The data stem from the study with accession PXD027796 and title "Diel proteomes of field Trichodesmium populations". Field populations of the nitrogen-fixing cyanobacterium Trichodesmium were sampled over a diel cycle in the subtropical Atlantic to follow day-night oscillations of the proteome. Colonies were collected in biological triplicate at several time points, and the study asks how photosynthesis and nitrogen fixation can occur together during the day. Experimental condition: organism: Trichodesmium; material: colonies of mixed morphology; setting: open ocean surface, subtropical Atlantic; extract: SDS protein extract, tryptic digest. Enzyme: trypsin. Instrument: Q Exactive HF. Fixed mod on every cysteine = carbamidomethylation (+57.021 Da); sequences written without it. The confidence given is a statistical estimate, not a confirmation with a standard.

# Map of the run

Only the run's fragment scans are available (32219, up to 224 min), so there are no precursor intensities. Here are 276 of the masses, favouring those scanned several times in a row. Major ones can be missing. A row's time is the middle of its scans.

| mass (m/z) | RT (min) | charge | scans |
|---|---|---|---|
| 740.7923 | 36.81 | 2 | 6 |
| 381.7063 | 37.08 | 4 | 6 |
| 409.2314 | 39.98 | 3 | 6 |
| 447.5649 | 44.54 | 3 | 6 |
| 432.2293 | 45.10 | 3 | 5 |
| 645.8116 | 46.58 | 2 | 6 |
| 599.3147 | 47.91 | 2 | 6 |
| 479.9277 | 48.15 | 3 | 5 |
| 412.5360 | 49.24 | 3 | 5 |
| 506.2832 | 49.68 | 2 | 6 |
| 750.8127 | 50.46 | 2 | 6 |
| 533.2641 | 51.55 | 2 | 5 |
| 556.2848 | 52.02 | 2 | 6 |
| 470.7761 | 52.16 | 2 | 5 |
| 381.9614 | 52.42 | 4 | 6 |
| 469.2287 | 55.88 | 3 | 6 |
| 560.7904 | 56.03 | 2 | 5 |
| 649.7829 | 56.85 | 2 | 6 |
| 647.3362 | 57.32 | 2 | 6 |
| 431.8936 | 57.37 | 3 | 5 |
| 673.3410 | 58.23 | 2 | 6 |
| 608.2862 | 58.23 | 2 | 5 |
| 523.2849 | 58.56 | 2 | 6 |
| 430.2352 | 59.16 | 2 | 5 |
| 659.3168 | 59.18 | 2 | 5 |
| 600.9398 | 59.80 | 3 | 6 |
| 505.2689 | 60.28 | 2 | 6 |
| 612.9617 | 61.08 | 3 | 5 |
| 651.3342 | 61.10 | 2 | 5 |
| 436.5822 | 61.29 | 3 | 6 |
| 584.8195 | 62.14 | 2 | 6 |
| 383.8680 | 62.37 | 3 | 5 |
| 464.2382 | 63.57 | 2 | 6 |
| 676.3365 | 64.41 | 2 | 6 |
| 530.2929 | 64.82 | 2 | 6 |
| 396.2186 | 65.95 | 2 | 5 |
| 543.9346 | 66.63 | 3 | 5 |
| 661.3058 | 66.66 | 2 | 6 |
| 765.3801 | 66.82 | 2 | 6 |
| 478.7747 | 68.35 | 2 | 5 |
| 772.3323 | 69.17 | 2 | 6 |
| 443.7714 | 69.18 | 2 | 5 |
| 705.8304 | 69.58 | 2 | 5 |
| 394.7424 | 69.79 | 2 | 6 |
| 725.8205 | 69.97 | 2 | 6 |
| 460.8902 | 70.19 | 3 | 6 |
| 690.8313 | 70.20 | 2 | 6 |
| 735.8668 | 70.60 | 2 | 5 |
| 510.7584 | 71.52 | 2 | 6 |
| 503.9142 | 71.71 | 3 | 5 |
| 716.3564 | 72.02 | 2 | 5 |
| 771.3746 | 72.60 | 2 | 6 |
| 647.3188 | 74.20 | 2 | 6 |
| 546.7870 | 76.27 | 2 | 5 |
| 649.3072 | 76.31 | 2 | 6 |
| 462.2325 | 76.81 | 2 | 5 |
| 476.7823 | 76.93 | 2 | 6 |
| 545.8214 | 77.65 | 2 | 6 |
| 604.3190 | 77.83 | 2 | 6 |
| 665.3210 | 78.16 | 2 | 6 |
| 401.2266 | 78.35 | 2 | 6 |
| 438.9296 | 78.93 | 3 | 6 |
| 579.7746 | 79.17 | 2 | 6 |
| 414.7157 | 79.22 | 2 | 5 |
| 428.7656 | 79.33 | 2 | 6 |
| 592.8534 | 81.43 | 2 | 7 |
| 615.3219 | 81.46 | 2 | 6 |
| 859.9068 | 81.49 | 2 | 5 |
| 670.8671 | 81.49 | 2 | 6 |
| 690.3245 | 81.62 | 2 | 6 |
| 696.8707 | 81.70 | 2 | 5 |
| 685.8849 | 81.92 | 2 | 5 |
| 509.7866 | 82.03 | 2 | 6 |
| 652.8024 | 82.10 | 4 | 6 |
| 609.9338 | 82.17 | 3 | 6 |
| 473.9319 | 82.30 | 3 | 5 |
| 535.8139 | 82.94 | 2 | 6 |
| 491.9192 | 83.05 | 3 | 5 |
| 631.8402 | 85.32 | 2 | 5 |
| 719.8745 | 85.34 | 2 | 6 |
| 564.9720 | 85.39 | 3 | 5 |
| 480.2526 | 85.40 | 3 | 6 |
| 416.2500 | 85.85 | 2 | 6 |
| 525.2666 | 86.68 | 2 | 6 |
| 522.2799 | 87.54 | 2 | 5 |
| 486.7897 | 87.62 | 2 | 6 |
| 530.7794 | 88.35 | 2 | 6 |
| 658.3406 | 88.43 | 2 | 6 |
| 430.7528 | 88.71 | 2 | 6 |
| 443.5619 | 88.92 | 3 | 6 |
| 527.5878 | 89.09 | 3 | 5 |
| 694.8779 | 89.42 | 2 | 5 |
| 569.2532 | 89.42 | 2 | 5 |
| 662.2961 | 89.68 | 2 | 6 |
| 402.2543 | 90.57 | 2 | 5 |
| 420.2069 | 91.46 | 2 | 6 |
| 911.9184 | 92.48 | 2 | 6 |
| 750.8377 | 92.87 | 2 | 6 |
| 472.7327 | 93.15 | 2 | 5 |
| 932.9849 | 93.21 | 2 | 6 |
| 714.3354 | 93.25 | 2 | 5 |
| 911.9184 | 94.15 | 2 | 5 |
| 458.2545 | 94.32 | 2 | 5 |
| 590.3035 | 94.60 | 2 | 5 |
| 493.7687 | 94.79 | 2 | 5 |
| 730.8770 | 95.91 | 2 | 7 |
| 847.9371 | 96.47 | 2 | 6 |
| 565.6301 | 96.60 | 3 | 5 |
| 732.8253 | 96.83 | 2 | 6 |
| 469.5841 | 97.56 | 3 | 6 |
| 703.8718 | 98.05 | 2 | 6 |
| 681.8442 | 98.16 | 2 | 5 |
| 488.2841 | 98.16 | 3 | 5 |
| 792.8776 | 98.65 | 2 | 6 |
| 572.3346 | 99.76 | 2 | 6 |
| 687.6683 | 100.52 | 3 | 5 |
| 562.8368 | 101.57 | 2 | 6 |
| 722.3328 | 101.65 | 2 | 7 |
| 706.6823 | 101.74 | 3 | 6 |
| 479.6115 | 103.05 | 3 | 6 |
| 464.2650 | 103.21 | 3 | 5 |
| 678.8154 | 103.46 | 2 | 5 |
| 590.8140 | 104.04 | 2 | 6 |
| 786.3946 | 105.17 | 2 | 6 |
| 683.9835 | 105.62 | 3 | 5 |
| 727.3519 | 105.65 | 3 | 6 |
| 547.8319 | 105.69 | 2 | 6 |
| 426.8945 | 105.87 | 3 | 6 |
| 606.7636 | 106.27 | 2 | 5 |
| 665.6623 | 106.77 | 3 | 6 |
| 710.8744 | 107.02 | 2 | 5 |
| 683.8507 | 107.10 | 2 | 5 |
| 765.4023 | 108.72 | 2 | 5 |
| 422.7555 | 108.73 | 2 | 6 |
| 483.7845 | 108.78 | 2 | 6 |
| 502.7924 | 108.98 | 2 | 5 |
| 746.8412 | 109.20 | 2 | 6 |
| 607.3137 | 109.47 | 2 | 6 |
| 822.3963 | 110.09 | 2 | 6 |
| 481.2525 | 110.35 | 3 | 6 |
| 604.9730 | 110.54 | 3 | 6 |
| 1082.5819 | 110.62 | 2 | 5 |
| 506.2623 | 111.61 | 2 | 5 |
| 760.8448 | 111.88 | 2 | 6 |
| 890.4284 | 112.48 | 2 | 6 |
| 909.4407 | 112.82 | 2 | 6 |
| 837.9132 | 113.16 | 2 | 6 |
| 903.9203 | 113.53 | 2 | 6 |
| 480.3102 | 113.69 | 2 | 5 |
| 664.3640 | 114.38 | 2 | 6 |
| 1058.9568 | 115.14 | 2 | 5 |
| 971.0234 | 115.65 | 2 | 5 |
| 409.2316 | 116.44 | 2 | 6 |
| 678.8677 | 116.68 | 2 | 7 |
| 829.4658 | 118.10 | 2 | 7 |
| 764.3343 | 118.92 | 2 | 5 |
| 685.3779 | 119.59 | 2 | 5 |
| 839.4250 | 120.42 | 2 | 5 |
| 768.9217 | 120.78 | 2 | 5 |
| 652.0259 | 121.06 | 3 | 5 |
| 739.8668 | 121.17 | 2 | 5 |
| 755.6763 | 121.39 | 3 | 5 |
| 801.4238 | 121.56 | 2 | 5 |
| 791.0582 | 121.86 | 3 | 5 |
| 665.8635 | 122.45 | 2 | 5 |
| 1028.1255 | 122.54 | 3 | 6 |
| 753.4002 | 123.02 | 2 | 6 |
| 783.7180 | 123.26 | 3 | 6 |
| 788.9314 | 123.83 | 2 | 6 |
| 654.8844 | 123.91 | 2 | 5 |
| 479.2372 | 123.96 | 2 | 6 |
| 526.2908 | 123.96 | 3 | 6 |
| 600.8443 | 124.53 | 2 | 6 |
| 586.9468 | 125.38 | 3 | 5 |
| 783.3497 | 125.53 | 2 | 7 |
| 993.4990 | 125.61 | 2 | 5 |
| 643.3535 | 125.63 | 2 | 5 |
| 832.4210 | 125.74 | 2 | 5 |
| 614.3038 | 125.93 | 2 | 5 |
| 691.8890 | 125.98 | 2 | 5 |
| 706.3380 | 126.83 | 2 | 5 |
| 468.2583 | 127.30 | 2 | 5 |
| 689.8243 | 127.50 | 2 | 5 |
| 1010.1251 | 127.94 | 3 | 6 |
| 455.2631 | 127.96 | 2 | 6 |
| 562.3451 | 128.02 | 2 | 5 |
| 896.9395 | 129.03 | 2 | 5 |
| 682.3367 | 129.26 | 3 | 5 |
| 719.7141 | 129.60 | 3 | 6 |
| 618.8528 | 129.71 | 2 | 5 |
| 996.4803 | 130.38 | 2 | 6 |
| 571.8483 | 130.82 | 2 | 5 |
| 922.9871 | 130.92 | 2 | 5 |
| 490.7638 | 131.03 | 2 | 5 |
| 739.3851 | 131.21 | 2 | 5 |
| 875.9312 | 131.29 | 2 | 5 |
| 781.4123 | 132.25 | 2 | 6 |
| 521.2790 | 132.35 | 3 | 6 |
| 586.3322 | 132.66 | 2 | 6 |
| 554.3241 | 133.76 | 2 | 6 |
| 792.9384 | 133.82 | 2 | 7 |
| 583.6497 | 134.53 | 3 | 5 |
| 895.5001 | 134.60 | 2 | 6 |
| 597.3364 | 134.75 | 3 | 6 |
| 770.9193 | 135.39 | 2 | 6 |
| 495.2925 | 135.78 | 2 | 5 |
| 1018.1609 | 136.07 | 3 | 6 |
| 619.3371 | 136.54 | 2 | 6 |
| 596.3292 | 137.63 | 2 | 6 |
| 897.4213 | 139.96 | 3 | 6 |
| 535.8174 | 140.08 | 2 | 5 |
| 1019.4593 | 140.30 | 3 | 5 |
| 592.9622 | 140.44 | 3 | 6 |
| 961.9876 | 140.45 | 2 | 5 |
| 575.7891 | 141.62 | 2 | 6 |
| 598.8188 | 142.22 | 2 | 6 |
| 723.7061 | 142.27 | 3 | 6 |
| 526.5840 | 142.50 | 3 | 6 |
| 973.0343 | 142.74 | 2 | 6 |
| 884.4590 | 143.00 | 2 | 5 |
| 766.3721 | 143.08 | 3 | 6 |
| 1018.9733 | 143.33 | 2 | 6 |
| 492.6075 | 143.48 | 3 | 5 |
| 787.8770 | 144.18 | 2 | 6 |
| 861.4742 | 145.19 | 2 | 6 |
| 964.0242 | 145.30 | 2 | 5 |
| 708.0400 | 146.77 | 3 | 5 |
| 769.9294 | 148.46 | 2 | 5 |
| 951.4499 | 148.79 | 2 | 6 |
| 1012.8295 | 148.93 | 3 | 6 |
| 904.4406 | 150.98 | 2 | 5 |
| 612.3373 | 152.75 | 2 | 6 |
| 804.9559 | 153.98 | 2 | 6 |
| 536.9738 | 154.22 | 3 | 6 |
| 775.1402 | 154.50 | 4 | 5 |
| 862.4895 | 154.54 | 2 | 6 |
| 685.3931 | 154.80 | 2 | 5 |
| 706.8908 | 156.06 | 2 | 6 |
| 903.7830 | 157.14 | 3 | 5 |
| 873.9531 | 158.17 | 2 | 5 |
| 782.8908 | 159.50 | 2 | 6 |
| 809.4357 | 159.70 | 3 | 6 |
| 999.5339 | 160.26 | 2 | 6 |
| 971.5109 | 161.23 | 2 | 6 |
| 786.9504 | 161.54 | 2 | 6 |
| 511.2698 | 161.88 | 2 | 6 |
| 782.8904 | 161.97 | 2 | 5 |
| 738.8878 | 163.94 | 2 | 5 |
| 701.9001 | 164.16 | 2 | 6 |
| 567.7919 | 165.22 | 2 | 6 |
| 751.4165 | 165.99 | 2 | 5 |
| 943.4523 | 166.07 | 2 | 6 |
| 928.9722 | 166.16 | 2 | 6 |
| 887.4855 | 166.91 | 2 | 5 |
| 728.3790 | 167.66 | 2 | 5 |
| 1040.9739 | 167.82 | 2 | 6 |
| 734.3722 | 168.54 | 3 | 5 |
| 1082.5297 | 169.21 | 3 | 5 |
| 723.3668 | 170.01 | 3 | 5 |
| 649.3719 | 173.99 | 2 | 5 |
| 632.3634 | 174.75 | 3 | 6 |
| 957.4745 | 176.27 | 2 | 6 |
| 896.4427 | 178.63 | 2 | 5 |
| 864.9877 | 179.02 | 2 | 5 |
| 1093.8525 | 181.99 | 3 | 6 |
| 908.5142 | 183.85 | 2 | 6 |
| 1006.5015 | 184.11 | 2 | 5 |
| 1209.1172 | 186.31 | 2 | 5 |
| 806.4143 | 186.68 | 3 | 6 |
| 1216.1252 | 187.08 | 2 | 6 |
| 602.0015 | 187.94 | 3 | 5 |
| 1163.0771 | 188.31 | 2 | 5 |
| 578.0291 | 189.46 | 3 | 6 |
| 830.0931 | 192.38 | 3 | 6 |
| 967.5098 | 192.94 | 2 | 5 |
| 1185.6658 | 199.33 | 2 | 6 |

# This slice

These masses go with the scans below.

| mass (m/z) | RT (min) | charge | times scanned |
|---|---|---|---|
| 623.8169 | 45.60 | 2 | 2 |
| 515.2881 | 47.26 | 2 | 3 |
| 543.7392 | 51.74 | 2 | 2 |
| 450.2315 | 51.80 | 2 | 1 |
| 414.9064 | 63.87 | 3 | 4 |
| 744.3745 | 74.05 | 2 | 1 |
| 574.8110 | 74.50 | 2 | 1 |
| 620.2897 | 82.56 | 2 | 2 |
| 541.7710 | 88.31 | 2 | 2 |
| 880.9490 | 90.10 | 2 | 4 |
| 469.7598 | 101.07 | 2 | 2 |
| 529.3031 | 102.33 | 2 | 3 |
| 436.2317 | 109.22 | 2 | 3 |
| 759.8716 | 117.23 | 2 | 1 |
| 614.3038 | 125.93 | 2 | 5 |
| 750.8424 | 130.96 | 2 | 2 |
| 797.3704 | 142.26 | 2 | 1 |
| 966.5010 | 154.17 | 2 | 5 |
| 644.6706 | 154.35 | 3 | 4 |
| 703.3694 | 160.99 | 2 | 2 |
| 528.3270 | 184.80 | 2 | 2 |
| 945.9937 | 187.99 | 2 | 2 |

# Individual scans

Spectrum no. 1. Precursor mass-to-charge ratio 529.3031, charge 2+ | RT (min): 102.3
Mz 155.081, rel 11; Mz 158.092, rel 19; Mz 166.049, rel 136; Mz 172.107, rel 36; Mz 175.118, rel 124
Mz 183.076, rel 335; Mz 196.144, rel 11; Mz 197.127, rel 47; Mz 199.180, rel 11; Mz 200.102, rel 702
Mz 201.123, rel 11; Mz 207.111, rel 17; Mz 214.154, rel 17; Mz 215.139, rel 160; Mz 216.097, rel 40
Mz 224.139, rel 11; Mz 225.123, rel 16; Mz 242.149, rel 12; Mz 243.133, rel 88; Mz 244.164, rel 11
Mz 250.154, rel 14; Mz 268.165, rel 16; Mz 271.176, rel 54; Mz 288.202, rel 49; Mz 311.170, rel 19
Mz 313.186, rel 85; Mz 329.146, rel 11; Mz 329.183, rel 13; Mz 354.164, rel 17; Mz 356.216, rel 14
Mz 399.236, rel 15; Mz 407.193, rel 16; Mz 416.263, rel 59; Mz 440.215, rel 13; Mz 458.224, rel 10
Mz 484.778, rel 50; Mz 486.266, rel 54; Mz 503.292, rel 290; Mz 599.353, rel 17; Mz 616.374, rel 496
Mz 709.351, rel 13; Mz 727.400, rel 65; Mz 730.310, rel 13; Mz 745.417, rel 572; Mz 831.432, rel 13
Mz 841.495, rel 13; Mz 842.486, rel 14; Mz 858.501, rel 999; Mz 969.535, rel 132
Peak identities: y2 +VR[Methyl] 288.202; y3 +Q 416.263; y4 +S 503.292; y5 +L 616.374; y6 +E 745.417; y7 +L 858.501; b2 +AQ 200.102; b3 +L 313.186; y2-NH3 271.176; y3-NH3 399.236; y4-NH3 486.266; y5-NH3 599.353; y6-H2O 727.400; y8-NH3 969.535; y8-H2O^2 484.778; b2-NH3 183.076; a2 172.107; int LS 201.123; int QL-CO 214.154; int LE-CO 215.139; int SQ 216.097; int LE-H2O 225.123; int QL 242.149; int LE 243.133; int LSQ-H2O 311.170; int LSQ 329.183; int LEL 356.216; int ELSQ 458.224
Candidate sequences:
1. AQLELSQVR[Methyl] (0.60)
2. another sequence or form (0.40)

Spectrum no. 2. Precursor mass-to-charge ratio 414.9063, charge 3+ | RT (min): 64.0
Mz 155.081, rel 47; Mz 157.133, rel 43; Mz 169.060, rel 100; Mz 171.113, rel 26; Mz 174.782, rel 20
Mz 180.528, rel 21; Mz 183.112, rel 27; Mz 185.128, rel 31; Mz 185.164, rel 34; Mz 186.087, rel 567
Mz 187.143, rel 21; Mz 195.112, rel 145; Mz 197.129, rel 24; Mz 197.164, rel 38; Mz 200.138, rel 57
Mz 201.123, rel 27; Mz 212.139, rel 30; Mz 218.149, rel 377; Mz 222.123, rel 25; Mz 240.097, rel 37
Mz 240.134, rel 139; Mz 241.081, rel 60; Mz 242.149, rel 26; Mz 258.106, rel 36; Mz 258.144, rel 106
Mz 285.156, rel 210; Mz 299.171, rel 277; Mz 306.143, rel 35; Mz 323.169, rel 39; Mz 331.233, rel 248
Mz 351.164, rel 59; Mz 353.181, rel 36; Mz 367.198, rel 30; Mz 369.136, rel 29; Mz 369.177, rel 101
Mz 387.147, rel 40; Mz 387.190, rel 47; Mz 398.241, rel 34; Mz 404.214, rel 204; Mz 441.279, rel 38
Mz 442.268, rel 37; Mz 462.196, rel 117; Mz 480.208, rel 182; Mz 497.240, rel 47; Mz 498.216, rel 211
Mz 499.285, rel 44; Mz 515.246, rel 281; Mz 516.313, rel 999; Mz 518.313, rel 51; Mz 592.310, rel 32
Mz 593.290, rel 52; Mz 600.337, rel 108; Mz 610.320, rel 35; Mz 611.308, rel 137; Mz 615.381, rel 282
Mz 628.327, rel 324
Peak identities: y2 +AK 218.149; y3 +I 331.233; y5 +GQ 516.313; y6 +V 615.381; b2 +KE 258.144; b3 +E 387.190; b4 +Q 515.246; b5 +L 628.327; y2-H2O 200.138; y2-NH3 201.123; y4-H2O 441.279; y4-NH3 442.268; y5-NH3 499.285; b2-H2O 240.134; b3-H2O 369.177; b4-NH3 498.216; b5-H2O 610.320; b5-NH3 611.308; a5 600.337; int IA-CO 157.133; int IA 185.128; int GQ 186.087; int EQ-H2O 240.097; int QL 242.149; int EQ 258.106; int VGQ 285.156; int GQI 299.171; int QLVG 398.241
Candidate sequences:
1. KEEQLVGQIAK (0.99)

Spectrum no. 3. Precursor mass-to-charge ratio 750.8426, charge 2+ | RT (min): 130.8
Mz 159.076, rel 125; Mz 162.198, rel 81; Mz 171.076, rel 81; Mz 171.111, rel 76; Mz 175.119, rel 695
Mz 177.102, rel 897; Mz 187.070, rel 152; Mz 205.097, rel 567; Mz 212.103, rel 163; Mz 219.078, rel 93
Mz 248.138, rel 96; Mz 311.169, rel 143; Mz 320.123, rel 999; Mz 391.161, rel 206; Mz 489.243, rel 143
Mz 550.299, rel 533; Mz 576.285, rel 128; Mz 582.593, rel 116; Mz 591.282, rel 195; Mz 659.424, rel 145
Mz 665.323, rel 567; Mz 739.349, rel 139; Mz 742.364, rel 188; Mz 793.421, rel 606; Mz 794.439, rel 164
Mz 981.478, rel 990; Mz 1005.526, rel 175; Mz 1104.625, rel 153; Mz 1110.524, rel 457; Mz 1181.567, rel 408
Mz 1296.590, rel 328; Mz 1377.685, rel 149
Peak identities: -
Candidate sequences: unidentified

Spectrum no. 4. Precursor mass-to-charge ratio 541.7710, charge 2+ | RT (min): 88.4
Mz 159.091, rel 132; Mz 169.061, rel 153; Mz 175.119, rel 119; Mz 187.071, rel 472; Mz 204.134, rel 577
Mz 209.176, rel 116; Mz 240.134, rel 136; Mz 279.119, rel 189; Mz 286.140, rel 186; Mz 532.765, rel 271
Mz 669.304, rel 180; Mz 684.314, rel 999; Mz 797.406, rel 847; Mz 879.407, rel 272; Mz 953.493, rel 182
Peak identities: y2 +GK 204.134; y6 684.314; y7 +I 797.406; y9 +GV 953.493; b2 +EG 187.071; b3 +V 286.140; b8 879.407; b2-H2O 169.061; p-H2O^2 532.765
Candidate sequences:
1. EGVISLEEGK, carrying a sodium ion in place of a proton (+21.982 Da) at an undetermined site (0.90)

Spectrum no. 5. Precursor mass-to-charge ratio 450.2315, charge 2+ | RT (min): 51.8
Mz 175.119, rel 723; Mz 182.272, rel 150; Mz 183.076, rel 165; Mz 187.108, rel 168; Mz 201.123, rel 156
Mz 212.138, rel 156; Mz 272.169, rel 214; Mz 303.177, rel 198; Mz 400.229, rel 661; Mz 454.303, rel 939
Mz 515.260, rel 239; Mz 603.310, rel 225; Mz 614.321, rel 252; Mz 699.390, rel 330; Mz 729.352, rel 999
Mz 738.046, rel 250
Peak identities: y1 +R 175.119; y2 +P 272.169; y3 +Q 400.229; y4 +D 515.260; y5 +V 614.321; y6 +D 729.352
Candidate sequences:
1. GLDVDQPR (0.98)

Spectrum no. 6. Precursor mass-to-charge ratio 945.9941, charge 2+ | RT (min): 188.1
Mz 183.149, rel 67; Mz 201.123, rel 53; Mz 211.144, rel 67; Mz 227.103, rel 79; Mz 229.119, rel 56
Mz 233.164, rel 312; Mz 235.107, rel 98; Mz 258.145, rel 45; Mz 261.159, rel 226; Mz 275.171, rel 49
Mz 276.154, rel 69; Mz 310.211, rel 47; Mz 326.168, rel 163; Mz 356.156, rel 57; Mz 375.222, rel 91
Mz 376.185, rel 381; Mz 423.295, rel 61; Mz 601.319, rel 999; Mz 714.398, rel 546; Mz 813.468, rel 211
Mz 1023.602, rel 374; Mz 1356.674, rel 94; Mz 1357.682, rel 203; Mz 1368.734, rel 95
Peak identities: y2 +EK 276.154; y3 +V 375.222; y5 +PE 601.319; y6 +L 714.398; y7 +V 813.468; y9 +PL 1023.602; y13 1368.734; b2 +FL 261.159; b3 +D 376.185; y2-H2O 258.145; a2 233.164; int PL-CO 183.149; int LD-CO 201.123; int PL 211.144; int PE 227.103; int LD 229.119; int FS 235.107; int PLV 310.211; int PEV 326.168; int SGNP 356.156; int PLVL 423.295
Candidate sequences:
1. FLDFSSGNPLVLPEVEK (0.99)

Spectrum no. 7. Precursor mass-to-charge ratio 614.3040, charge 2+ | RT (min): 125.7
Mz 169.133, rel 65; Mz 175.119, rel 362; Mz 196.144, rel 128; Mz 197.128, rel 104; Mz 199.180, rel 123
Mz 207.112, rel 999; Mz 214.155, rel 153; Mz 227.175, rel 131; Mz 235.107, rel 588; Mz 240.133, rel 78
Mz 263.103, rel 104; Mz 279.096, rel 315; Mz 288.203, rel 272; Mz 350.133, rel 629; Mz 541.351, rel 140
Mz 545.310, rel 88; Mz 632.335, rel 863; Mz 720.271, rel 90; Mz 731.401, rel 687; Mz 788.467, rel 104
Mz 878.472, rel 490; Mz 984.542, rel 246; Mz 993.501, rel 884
Peak identities: y1 +R 175.119; y2 +L 288.203; y4 +QE 545.310; y5 +S 632.335; y6 +V 731.401; y7 +F 878.472; y8 +D 993.501; b2 +AY 235.107; b3 +D 350.133; a2 207.112; int DF 263.103; int YD 279.096
Candidate sequences:
1. AYDFVSQELR (0.50)
2. AYDFVSQEIR (0.50)
Mass alone cannot separate the I and L versions.

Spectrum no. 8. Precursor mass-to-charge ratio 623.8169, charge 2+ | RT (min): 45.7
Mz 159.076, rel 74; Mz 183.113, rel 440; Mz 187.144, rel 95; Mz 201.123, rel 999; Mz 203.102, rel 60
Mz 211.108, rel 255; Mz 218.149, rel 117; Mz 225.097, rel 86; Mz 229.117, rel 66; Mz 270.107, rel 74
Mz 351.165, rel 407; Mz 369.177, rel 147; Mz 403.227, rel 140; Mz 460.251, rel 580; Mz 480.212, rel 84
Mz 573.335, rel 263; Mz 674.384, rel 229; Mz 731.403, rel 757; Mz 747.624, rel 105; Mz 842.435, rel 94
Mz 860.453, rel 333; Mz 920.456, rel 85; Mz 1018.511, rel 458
Peak identities: y2 +AK 218.149; y4 +GQ 403.227; y5 +G 460.251; y6 +L 573.335; y7 +T 674.384; y8 +G 731.403; y9 +E 860.453; y11 +GT 1018.511; b2 +EV 229.117; y9-H2O 842.435; b2-H2O 211.108; b4-H2O 369.177; a2 201.123; int GT 159.076
Candidate sequences:
1. EVGTEGTLGGQAK (0.99)

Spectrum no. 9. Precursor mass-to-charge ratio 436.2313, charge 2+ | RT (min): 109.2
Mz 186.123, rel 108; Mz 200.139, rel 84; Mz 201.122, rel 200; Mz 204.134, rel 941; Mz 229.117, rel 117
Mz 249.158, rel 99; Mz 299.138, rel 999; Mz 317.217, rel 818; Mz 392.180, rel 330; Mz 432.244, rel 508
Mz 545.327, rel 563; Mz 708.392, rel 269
Peak identities: y2 +GK 204.134; y3 +L 317.217; y4 +D 432.244; y5 +L 545.327; y6 +Y 708.392; y2-H2O 186.123; a2 299.138; int LD-CO 201.122; int LD 229.117; int YLD 392.180
Candidate sequences:
1. YYLDLGK (0.95)

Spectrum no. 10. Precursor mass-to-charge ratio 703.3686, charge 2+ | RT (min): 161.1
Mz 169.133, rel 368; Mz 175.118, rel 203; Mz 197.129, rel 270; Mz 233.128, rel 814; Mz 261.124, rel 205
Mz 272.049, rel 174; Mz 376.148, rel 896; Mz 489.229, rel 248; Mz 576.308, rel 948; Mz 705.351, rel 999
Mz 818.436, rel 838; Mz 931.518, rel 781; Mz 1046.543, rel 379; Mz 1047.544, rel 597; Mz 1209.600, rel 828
Peak identities: y1 +R 175.118; y5 576.308; y6 +E 705.351; y7 +L 818.436; y8 +L 931.518; y9 +D 1046.543; y10 +Y 1209.600; b2 +VP 197.129; a2 169.133; int PY-CO 233.128; int PY 261.124; int PYD 376.148; int PYDL 489.229
Candidate sequences:
1. VPYDLLESISNR (0.99)

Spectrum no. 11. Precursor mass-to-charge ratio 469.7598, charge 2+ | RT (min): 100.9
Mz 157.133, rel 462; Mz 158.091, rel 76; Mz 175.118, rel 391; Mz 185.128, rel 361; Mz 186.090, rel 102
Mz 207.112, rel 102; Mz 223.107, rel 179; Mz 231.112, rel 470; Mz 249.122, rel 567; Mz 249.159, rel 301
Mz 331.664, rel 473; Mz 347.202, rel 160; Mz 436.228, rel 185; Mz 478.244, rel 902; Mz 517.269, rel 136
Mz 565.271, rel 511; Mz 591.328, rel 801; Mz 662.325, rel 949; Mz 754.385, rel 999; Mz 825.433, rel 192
Peak identities: y1 +R 175.118; y3 +AT 347.202; y4 +M 478.244; y5 +L 591.328; y6 +Y 754.385; y7 +A 825.433; b2 +LA 185.128; y1-NH3 158.091; y4-NH3^2 231.112; a2 157.133
Candidate sequences:
1. LAYLMATR (0.99)

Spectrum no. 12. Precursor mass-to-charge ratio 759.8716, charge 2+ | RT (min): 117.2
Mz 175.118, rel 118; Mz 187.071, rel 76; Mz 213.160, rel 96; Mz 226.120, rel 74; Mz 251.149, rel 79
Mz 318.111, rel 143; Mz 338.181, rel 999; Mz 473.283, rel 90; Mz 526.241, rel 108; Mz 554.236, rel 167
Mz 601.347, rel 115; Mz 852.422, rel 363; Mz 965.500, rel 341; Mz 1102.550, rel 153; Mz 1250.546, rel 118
Peak identities: y1 +R 175.118; y2 +Y 338.181; y7 852.422; y8 +I 965.500; y9 +H 1102.550; b2 +EG 187.071; b3 +M 318.111; b5 +VH 554.236; a5 526.241; int HI 251.149
Candidate sequences:
1. EGMVHISQIADYR (0.99)

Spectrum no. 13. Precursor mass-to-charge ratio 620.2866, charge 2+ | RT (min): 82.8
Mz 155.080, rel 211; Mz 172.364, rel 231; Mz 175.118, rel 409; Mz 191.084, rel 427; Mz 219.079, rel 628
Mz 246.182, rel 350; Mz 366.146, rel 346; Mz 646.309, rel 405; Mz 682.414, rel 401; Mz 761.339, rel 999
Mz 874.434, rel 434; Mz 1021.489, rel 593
Peak identities: y1 +R 175.118; y6 646.309; y7 +D 761.339; y9 +FL 1021.489; b2 +M[Oxidation]A 219.079; b3 +F 366.146; b2-CH4SO 155.080; a2 191.084
Candidate sequences:
1. M[Oxidation]AFLDGSPTER (0.99)

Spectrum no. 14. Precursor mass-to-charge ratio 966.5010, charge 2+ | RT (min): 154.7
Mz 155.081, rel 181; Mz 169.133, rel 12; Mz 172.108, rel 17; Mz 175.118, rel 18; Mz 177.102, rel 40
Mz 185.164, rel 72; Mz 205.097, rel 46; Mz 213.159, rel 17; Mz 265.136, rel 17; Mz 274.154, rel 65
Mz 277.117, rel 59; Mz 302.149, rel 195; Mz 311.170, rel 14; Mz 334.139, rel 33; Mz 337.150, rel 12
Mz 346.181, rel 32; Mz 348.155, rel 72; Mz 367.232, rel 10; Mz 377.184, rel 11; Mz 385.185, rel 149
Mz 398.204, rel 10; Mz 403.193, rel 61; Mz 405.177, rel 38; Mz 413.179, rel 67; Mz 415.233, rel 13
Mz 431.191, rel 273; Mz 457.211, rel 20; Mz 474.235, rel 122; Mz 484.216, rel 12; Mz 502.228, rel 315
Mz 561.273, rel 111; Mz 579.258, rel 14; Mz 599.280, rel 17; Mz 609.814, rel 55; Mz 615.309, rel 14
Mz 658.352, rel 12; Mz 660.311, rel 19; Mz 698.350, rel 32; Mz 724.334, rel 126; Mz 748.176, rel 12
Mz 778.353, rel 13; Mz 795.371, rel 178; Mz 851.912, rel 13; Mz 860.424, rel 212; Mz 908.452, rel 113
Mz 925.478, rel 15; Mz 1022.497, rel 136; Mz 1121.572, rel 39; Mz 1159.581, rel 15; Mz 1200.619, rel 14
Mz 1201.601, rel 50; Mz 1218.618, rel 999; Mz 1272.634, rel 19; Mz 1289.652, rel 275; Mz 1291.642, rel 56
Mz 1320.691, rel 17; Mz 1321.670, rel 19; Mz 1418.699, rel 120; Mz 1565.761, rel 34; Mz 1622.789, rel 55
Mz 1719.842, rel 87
Peak identities: y1 +R 175.118; y3 +GN 346.181; y4 +Q 474.235; y5 +S 561.273; y6 +Y 724.334; y7 +A 795.371; y8 +L 908.452; y9 +N 1022.497; y10 +V 1121.572; y11 +P 1218.618; y11^2 609.814; y12 +A 1289.652; y13 +E 1418.699; y14 +F 1565.761; y15 +G 1622.789; y16 +P 1719.842; y16^2 860.424; b2 +LV 213.159; b4 +PG 367.232; y4-NH3 457.211; y7-NH3 778.353; y11-H2O 1200.619; y11-NH3 1201.601; y12-NH3 1272.634; y16-NH3^2 851.912; a2 185.164; int PG 155.081; int GF-CO 177.102; int GF 205.097; int FE 277.117; int PGF 302.149; int PVN 311.170; int GFE 334.139; int FEA 348.155; int GFEA 405.177; int PGFE 431.191; int PGFEA 502.228; int PGFEAP 599.280; int PVNLAY 658.352
Candidate sequences:
1. LVPGFEAPVNLAYSQGNR (0.99)

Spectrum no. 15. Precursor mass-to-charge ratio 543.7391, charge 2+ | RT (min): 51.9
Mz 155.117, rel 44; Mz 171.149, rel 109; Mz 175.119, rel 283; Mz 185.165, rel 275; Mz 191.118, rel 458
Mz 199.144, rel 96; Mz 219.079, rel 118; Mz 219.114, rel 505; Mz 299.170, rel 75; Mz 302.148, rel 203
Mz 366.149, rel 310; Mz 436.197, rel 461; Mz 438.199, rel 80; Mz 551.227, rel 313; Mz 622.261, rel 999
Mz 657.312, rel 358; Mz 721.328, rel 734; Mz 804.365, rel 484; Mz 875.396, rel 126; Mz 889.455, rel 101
Peak identities: -
Candidate sequences: no reliable match

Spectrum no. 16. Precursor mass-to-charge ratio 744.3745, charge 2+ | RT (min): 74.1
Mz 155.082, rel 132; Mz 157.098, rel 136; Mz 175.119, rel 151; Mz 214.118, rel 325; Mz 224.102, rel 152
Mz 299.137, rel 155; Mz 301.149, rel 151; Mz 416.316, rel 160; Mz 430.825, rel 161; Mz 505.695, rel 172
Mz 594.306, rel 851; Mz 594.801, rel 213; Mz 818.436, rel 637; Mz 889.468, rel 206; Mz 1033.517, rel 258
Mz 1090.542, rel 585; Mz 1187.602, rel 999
Peak identities: y1 +R 175.119; y8 818.436; y9 +A 889.468; y11 +GS 1033.517; y12 +G 1090.542; y13 +P 1187.602; y13^2 594.306; b2 +VN 214.118; b3 +S 301.149; int PG 155.082
Candidate sequences:
1. VNSPGGSASASEVIGR (0.90)

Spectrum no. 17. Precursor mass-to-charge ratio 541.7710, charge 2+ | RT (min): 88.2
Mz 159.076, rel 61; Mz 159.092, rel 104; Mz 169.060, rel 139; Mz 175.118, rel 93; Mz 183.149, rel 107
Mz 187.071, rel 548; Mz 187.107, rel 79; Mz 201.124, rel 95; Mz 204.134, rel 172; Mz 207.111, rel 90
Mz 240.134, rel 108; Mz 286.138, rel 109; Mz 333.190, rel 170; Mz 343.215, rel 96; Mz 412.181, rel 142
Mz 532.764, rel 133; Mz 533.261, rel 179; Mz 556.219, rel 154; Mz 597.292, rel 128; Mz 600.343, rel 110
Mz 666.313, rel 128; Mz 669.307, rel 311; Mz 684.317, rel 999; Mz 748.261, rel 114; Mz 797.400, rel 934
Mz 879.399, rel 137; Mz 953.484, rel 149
Same precursor as scan 4 and at about the same time. Recurring here: that scan's b2, b3, b8, y2, y6, y7 and y9.
Peak identities: y2 +GK 204.134; y5 +LE[Cation:Na]E 597.292; y6 +S 684.317; y7 +I 797.400; y9 +GV 953.484; b2 +EG 187.071; b3 +V 286.138; b8 879.399; y2-NH3 187.107; y6-H2O 666.313; b2-H2O 169.060; a2 159.076; p-H2O^2 532.764; p-NH3^2 533.261; int IS 201.124
Candidate sequences:
1. EGVISLEEGK, carrying a sodium ion in place of a proton (+21.982 Da) at an undetermined site (0.90)

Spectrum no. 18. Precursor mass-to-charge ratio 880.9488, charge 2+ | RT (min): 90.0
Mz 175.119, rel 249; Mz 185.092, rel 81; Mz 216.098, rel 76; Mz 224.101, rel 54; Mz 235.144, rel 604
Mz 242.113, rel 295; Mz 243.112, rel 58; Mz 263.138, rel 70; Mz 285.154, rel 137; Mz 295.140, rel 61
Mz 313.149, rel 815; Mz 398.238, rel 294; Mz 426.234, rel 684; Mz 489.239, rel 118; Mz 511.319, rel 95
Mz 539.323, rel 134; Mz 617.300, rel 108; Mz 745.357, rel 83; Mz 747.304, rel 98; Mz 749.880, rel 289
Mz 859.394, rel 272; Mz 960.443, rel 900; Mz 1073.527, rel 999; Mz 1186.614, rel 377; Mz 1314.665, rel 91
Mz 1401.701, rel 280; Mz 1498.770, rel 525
Peak identities: y1 +R 175.119; y4 +QAD 489.239; y5 +Q 617.300; y6 +Q 745.357; y7 +N 859.394; y8 +T 960.443; y9 +I 1073.527; y10 +I 1186.614; y12 +GA 1314.665; y13 +S 1401.701; y14 +P 1498.770; y14^2 749.880; b2 +YV 263.138; a2 235.144; int PS 185.092; int TN 216.098; int PSG-H2O 224.101; int PSG 242.113; int PSGA 313.149; int PSGAI 426.234
Candidate sequences:
1. YVPSGAIITNQQQADR (0.99)

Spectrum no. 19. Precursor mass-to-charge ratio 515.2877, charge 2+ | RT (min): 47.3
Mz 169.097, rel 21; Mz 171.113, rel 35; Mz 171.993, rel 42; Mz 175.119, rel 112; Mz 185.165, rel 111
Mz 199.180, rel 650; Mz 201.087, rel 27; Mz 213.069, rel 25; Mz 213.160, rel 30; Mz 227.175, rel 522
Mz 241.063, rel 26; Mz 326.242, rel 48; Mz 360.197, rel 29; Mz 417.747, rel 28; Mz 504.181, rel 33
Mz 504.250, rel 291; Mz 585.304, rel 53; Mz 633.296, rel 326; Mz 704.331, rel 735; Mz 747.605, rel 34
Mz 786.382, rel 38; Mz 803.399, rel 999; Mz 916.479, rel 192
Peak identities: y1 +R 175.119; y4 +SQN 504.250; y5 +E 633.296; y6 +A 704.331; y7 +V 803.399; y8 +L 916.479; b2 +IL 227.175; b3 +V 326.242; y7-NH3 786.382; a2 199.180; int VA 171.113; int LV-CO 185.165; int AE 201.087; int LV 213.160
Candidate sequences:
1. ILVAESQNR (0.99)

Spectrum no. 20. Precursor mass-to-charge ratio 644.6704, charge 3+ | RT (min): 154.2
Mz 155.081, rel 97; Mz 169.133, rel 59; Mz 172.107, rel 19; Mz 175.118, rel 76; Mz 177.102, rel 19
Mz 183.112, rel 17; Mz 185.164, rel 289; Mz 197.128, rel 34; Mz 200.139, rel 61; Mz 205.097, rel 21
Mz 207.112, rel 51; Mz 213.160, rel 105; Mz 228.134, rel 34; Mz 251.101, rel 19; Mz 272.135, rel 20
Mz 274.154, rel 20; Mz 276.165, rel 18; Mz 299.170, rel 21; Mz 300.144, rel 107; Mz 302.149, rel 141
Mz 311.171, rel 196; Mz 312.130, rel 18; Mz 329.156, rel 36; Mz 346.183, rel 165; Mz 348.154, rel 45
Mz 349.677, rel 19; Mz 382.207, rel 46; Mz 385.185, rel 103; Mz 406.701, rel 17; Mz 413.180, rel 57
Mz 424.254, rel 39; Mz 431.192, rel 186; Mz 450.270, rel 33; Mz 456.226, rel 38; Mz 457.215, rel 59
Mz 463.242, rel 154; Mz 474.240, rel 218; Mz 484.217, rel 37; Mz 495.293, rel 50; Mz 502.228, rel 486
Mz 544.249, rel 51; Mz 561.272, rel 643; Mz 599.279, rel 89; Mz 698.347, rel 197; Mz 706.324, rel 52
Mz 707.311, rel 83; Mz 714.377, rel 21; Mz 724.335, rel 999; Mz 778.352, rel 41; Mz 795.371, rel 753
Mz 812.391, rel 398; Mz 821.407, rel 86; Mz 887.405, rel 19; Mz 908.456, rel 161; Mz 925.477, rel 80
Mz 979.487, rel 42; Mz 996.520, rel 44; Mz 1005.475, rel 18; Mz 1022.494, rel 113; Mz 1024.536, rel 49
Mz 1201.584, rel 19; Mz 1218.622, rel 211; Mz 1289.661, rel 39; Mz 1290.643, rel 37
Same neutral mass as scan 14, in a different charge state and at about the same time. Recurring here: that scan's y4, y5, y6, y7, y8, y9, y11 and y12.
Peak identities: y1 +R 175.118; y3 +GN 346.183; y4 +Q 474.240; y5 +S 561.272; y6 +Y 724.335; y7 +A 795.371; y8 +L 908.456; y9 +N 1022.494; y11 +PV 1218.622; y12 +A 1289.661; b2 +LV 213.160; b7 714.377; b10 +PVN 1024.536; y2-NH3 272.135; y3-NH3 329.156; y4-H2O 456.226; y4-NH3 457.215; y5-NH3 544.249; y6-H2O 706.324; y6-NH3 707.311; y7-NH3 778.352; y9-NH3 1005.475; y11-NH3 1201.584; a2 185.164; int PG 155.081; int VP-CO 169.133; int GF-CO 177.102; int VP 197.128; int NL-CO 200.139; int GF 205.097; int NL 228.134; int YS 251.101; int NLA 299.170; int PGF 302.149; int PVN 311.171; int FEA 348.154; int APVN 382.207; int PVNL 424.254; int PGFE 431.192; int PVNLA 495.293; int PGFEA 502.228; int PGFEAP 599.279
Candidate sequences:
1. LVPGFEAPVNLAYSQGNR (0.99)

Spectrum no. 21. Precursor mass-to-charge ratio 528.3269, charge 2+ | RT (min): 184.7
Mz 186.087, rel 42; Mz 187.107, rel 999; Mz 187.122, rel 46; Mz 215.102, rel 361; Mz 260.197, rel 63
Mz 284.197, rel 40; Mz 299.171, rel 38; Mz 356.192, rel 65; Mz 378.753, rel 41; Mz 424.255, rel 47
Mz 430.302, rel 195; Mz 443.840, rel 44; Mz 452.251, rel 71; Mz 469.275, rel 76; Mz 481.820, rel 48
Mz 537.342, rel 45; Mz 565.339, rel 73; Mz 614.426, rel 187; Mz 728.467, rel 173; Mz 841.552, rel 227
Peak identities: y2 +LK 260.197; y4 +GL 430.302; y6 +AL 614.426; y7 +N 728.467; y8 +L 841.552; b2 +DV 215.102; a2 187.107; int NA 186.087; int LGL 284.197; int LNA 299.171; int NALG 356.192
Candidate sequences:
1. DVLNALGLLK (0.99)

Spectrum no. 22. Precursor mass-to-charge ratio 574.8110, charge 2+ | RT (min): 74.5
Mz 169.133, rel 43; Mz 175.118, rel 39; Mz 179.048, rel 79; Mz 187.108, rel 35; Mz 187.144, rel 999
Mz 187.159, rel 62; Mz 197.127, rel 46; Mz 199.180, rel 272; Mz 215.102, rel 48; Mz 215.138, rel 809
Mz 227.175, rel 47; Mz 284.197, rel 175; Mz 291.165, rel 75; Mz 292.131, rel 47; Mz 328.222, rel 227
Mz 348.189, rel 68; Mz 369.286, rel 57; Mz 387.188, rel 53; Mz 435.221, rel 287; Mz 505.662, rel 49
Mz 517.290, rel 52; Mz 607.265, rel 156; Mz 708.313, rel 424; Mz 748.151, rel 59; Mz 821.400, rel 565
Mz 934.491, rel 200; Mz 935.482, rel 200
Peak identities: y3 +SGK 291.165; y4 +G 348.189; y5 +S 435.221; y7 +GD 607.265; y8 +T 708.313; y9 +L 821.400; y10 +I 934.491; b2 +TL 215.138; b3 +I 328.222; y2-NH3 187.108; b2-H2O 197.127; a2 187.144; int LI-CO 199.180; int LI 227.175; int LTGD 387.188
Candidate sequences:
1. TLILTGDSGSGK (0.99)

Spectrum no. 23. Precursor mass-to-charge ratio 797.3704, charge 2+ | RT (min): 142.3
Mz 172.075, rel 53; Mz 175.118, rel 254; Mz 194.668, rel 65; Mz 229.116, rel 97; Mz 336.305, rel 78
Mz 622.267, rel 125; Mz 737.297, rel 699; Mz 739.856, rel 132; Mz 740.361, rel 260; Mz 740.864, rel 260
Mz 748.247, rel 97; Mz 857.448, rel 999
Peak identities: y1 +R 175.118; y8 857.448; y13^2 739.856; b2 +DI 229.116; b5 +E[Cation:Na]LE 622.267; b6 +D 737.297
Candidate sequences:
1. DIELEDPLENTGAR and a sodium ion in place of a proton (+21.982 Da), position not fixed by the fragments (0.40)
2. another sequence or form (0.60)

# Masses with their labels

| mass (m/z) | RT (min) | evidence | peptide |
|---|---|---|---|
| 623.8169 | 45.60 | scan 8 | EVGTEGTLGGQAK |
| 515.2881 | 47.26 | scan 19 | ILVAESQNR |
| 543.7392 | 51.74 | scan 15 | unassigned |
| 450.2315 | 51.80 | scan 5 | GLDVDQPR |
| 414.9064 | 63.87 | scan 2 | KEEQLVGQIAK |
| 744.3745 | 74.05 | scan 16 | VNSPGGSASASEVIGR |
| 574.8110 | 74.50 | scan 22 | TLILTGDSGSGK |
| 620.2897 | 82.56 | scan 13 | M[Oxidation]AFLDGSPTER |
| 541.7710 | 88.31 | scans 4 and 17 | EGVISLEEGK + a sodium ion in place of a proton (+21.982 Da) (site open) |
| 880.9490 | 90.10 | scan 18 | YVPSGAIITNQQQADR |
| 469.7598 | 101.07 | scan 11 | LAYLMATR |
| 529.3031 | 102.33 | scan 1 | AQLELSQVR[Methyl] (uncertain) |
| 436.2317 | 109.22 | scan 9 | YYLDLGK |
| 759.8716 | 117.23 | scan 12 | EGMVHISQIADYR |
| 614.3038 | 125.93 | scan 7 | AYDFVSQELR (I or L uncertain) |
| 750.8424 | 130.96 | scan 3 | unassigned |
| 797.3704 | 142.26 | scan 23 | DIELEDPLENTGAR and a sodium ion in place of a proton (+21.982 Da), position not fixed by the fragments (only a guess) |
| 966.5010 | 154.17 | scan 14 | LVPGFEAPVNLAYSQGNR |
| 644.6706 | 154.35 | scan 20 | LVPGFEAPVNLAYSQGNR |
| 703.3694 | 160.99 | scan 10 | VPYDLLESISNR |
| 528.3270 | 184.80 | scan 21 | DVLNALGLLK |
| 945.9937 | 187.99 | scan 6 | FLDFSSGNPLVLPEVEK |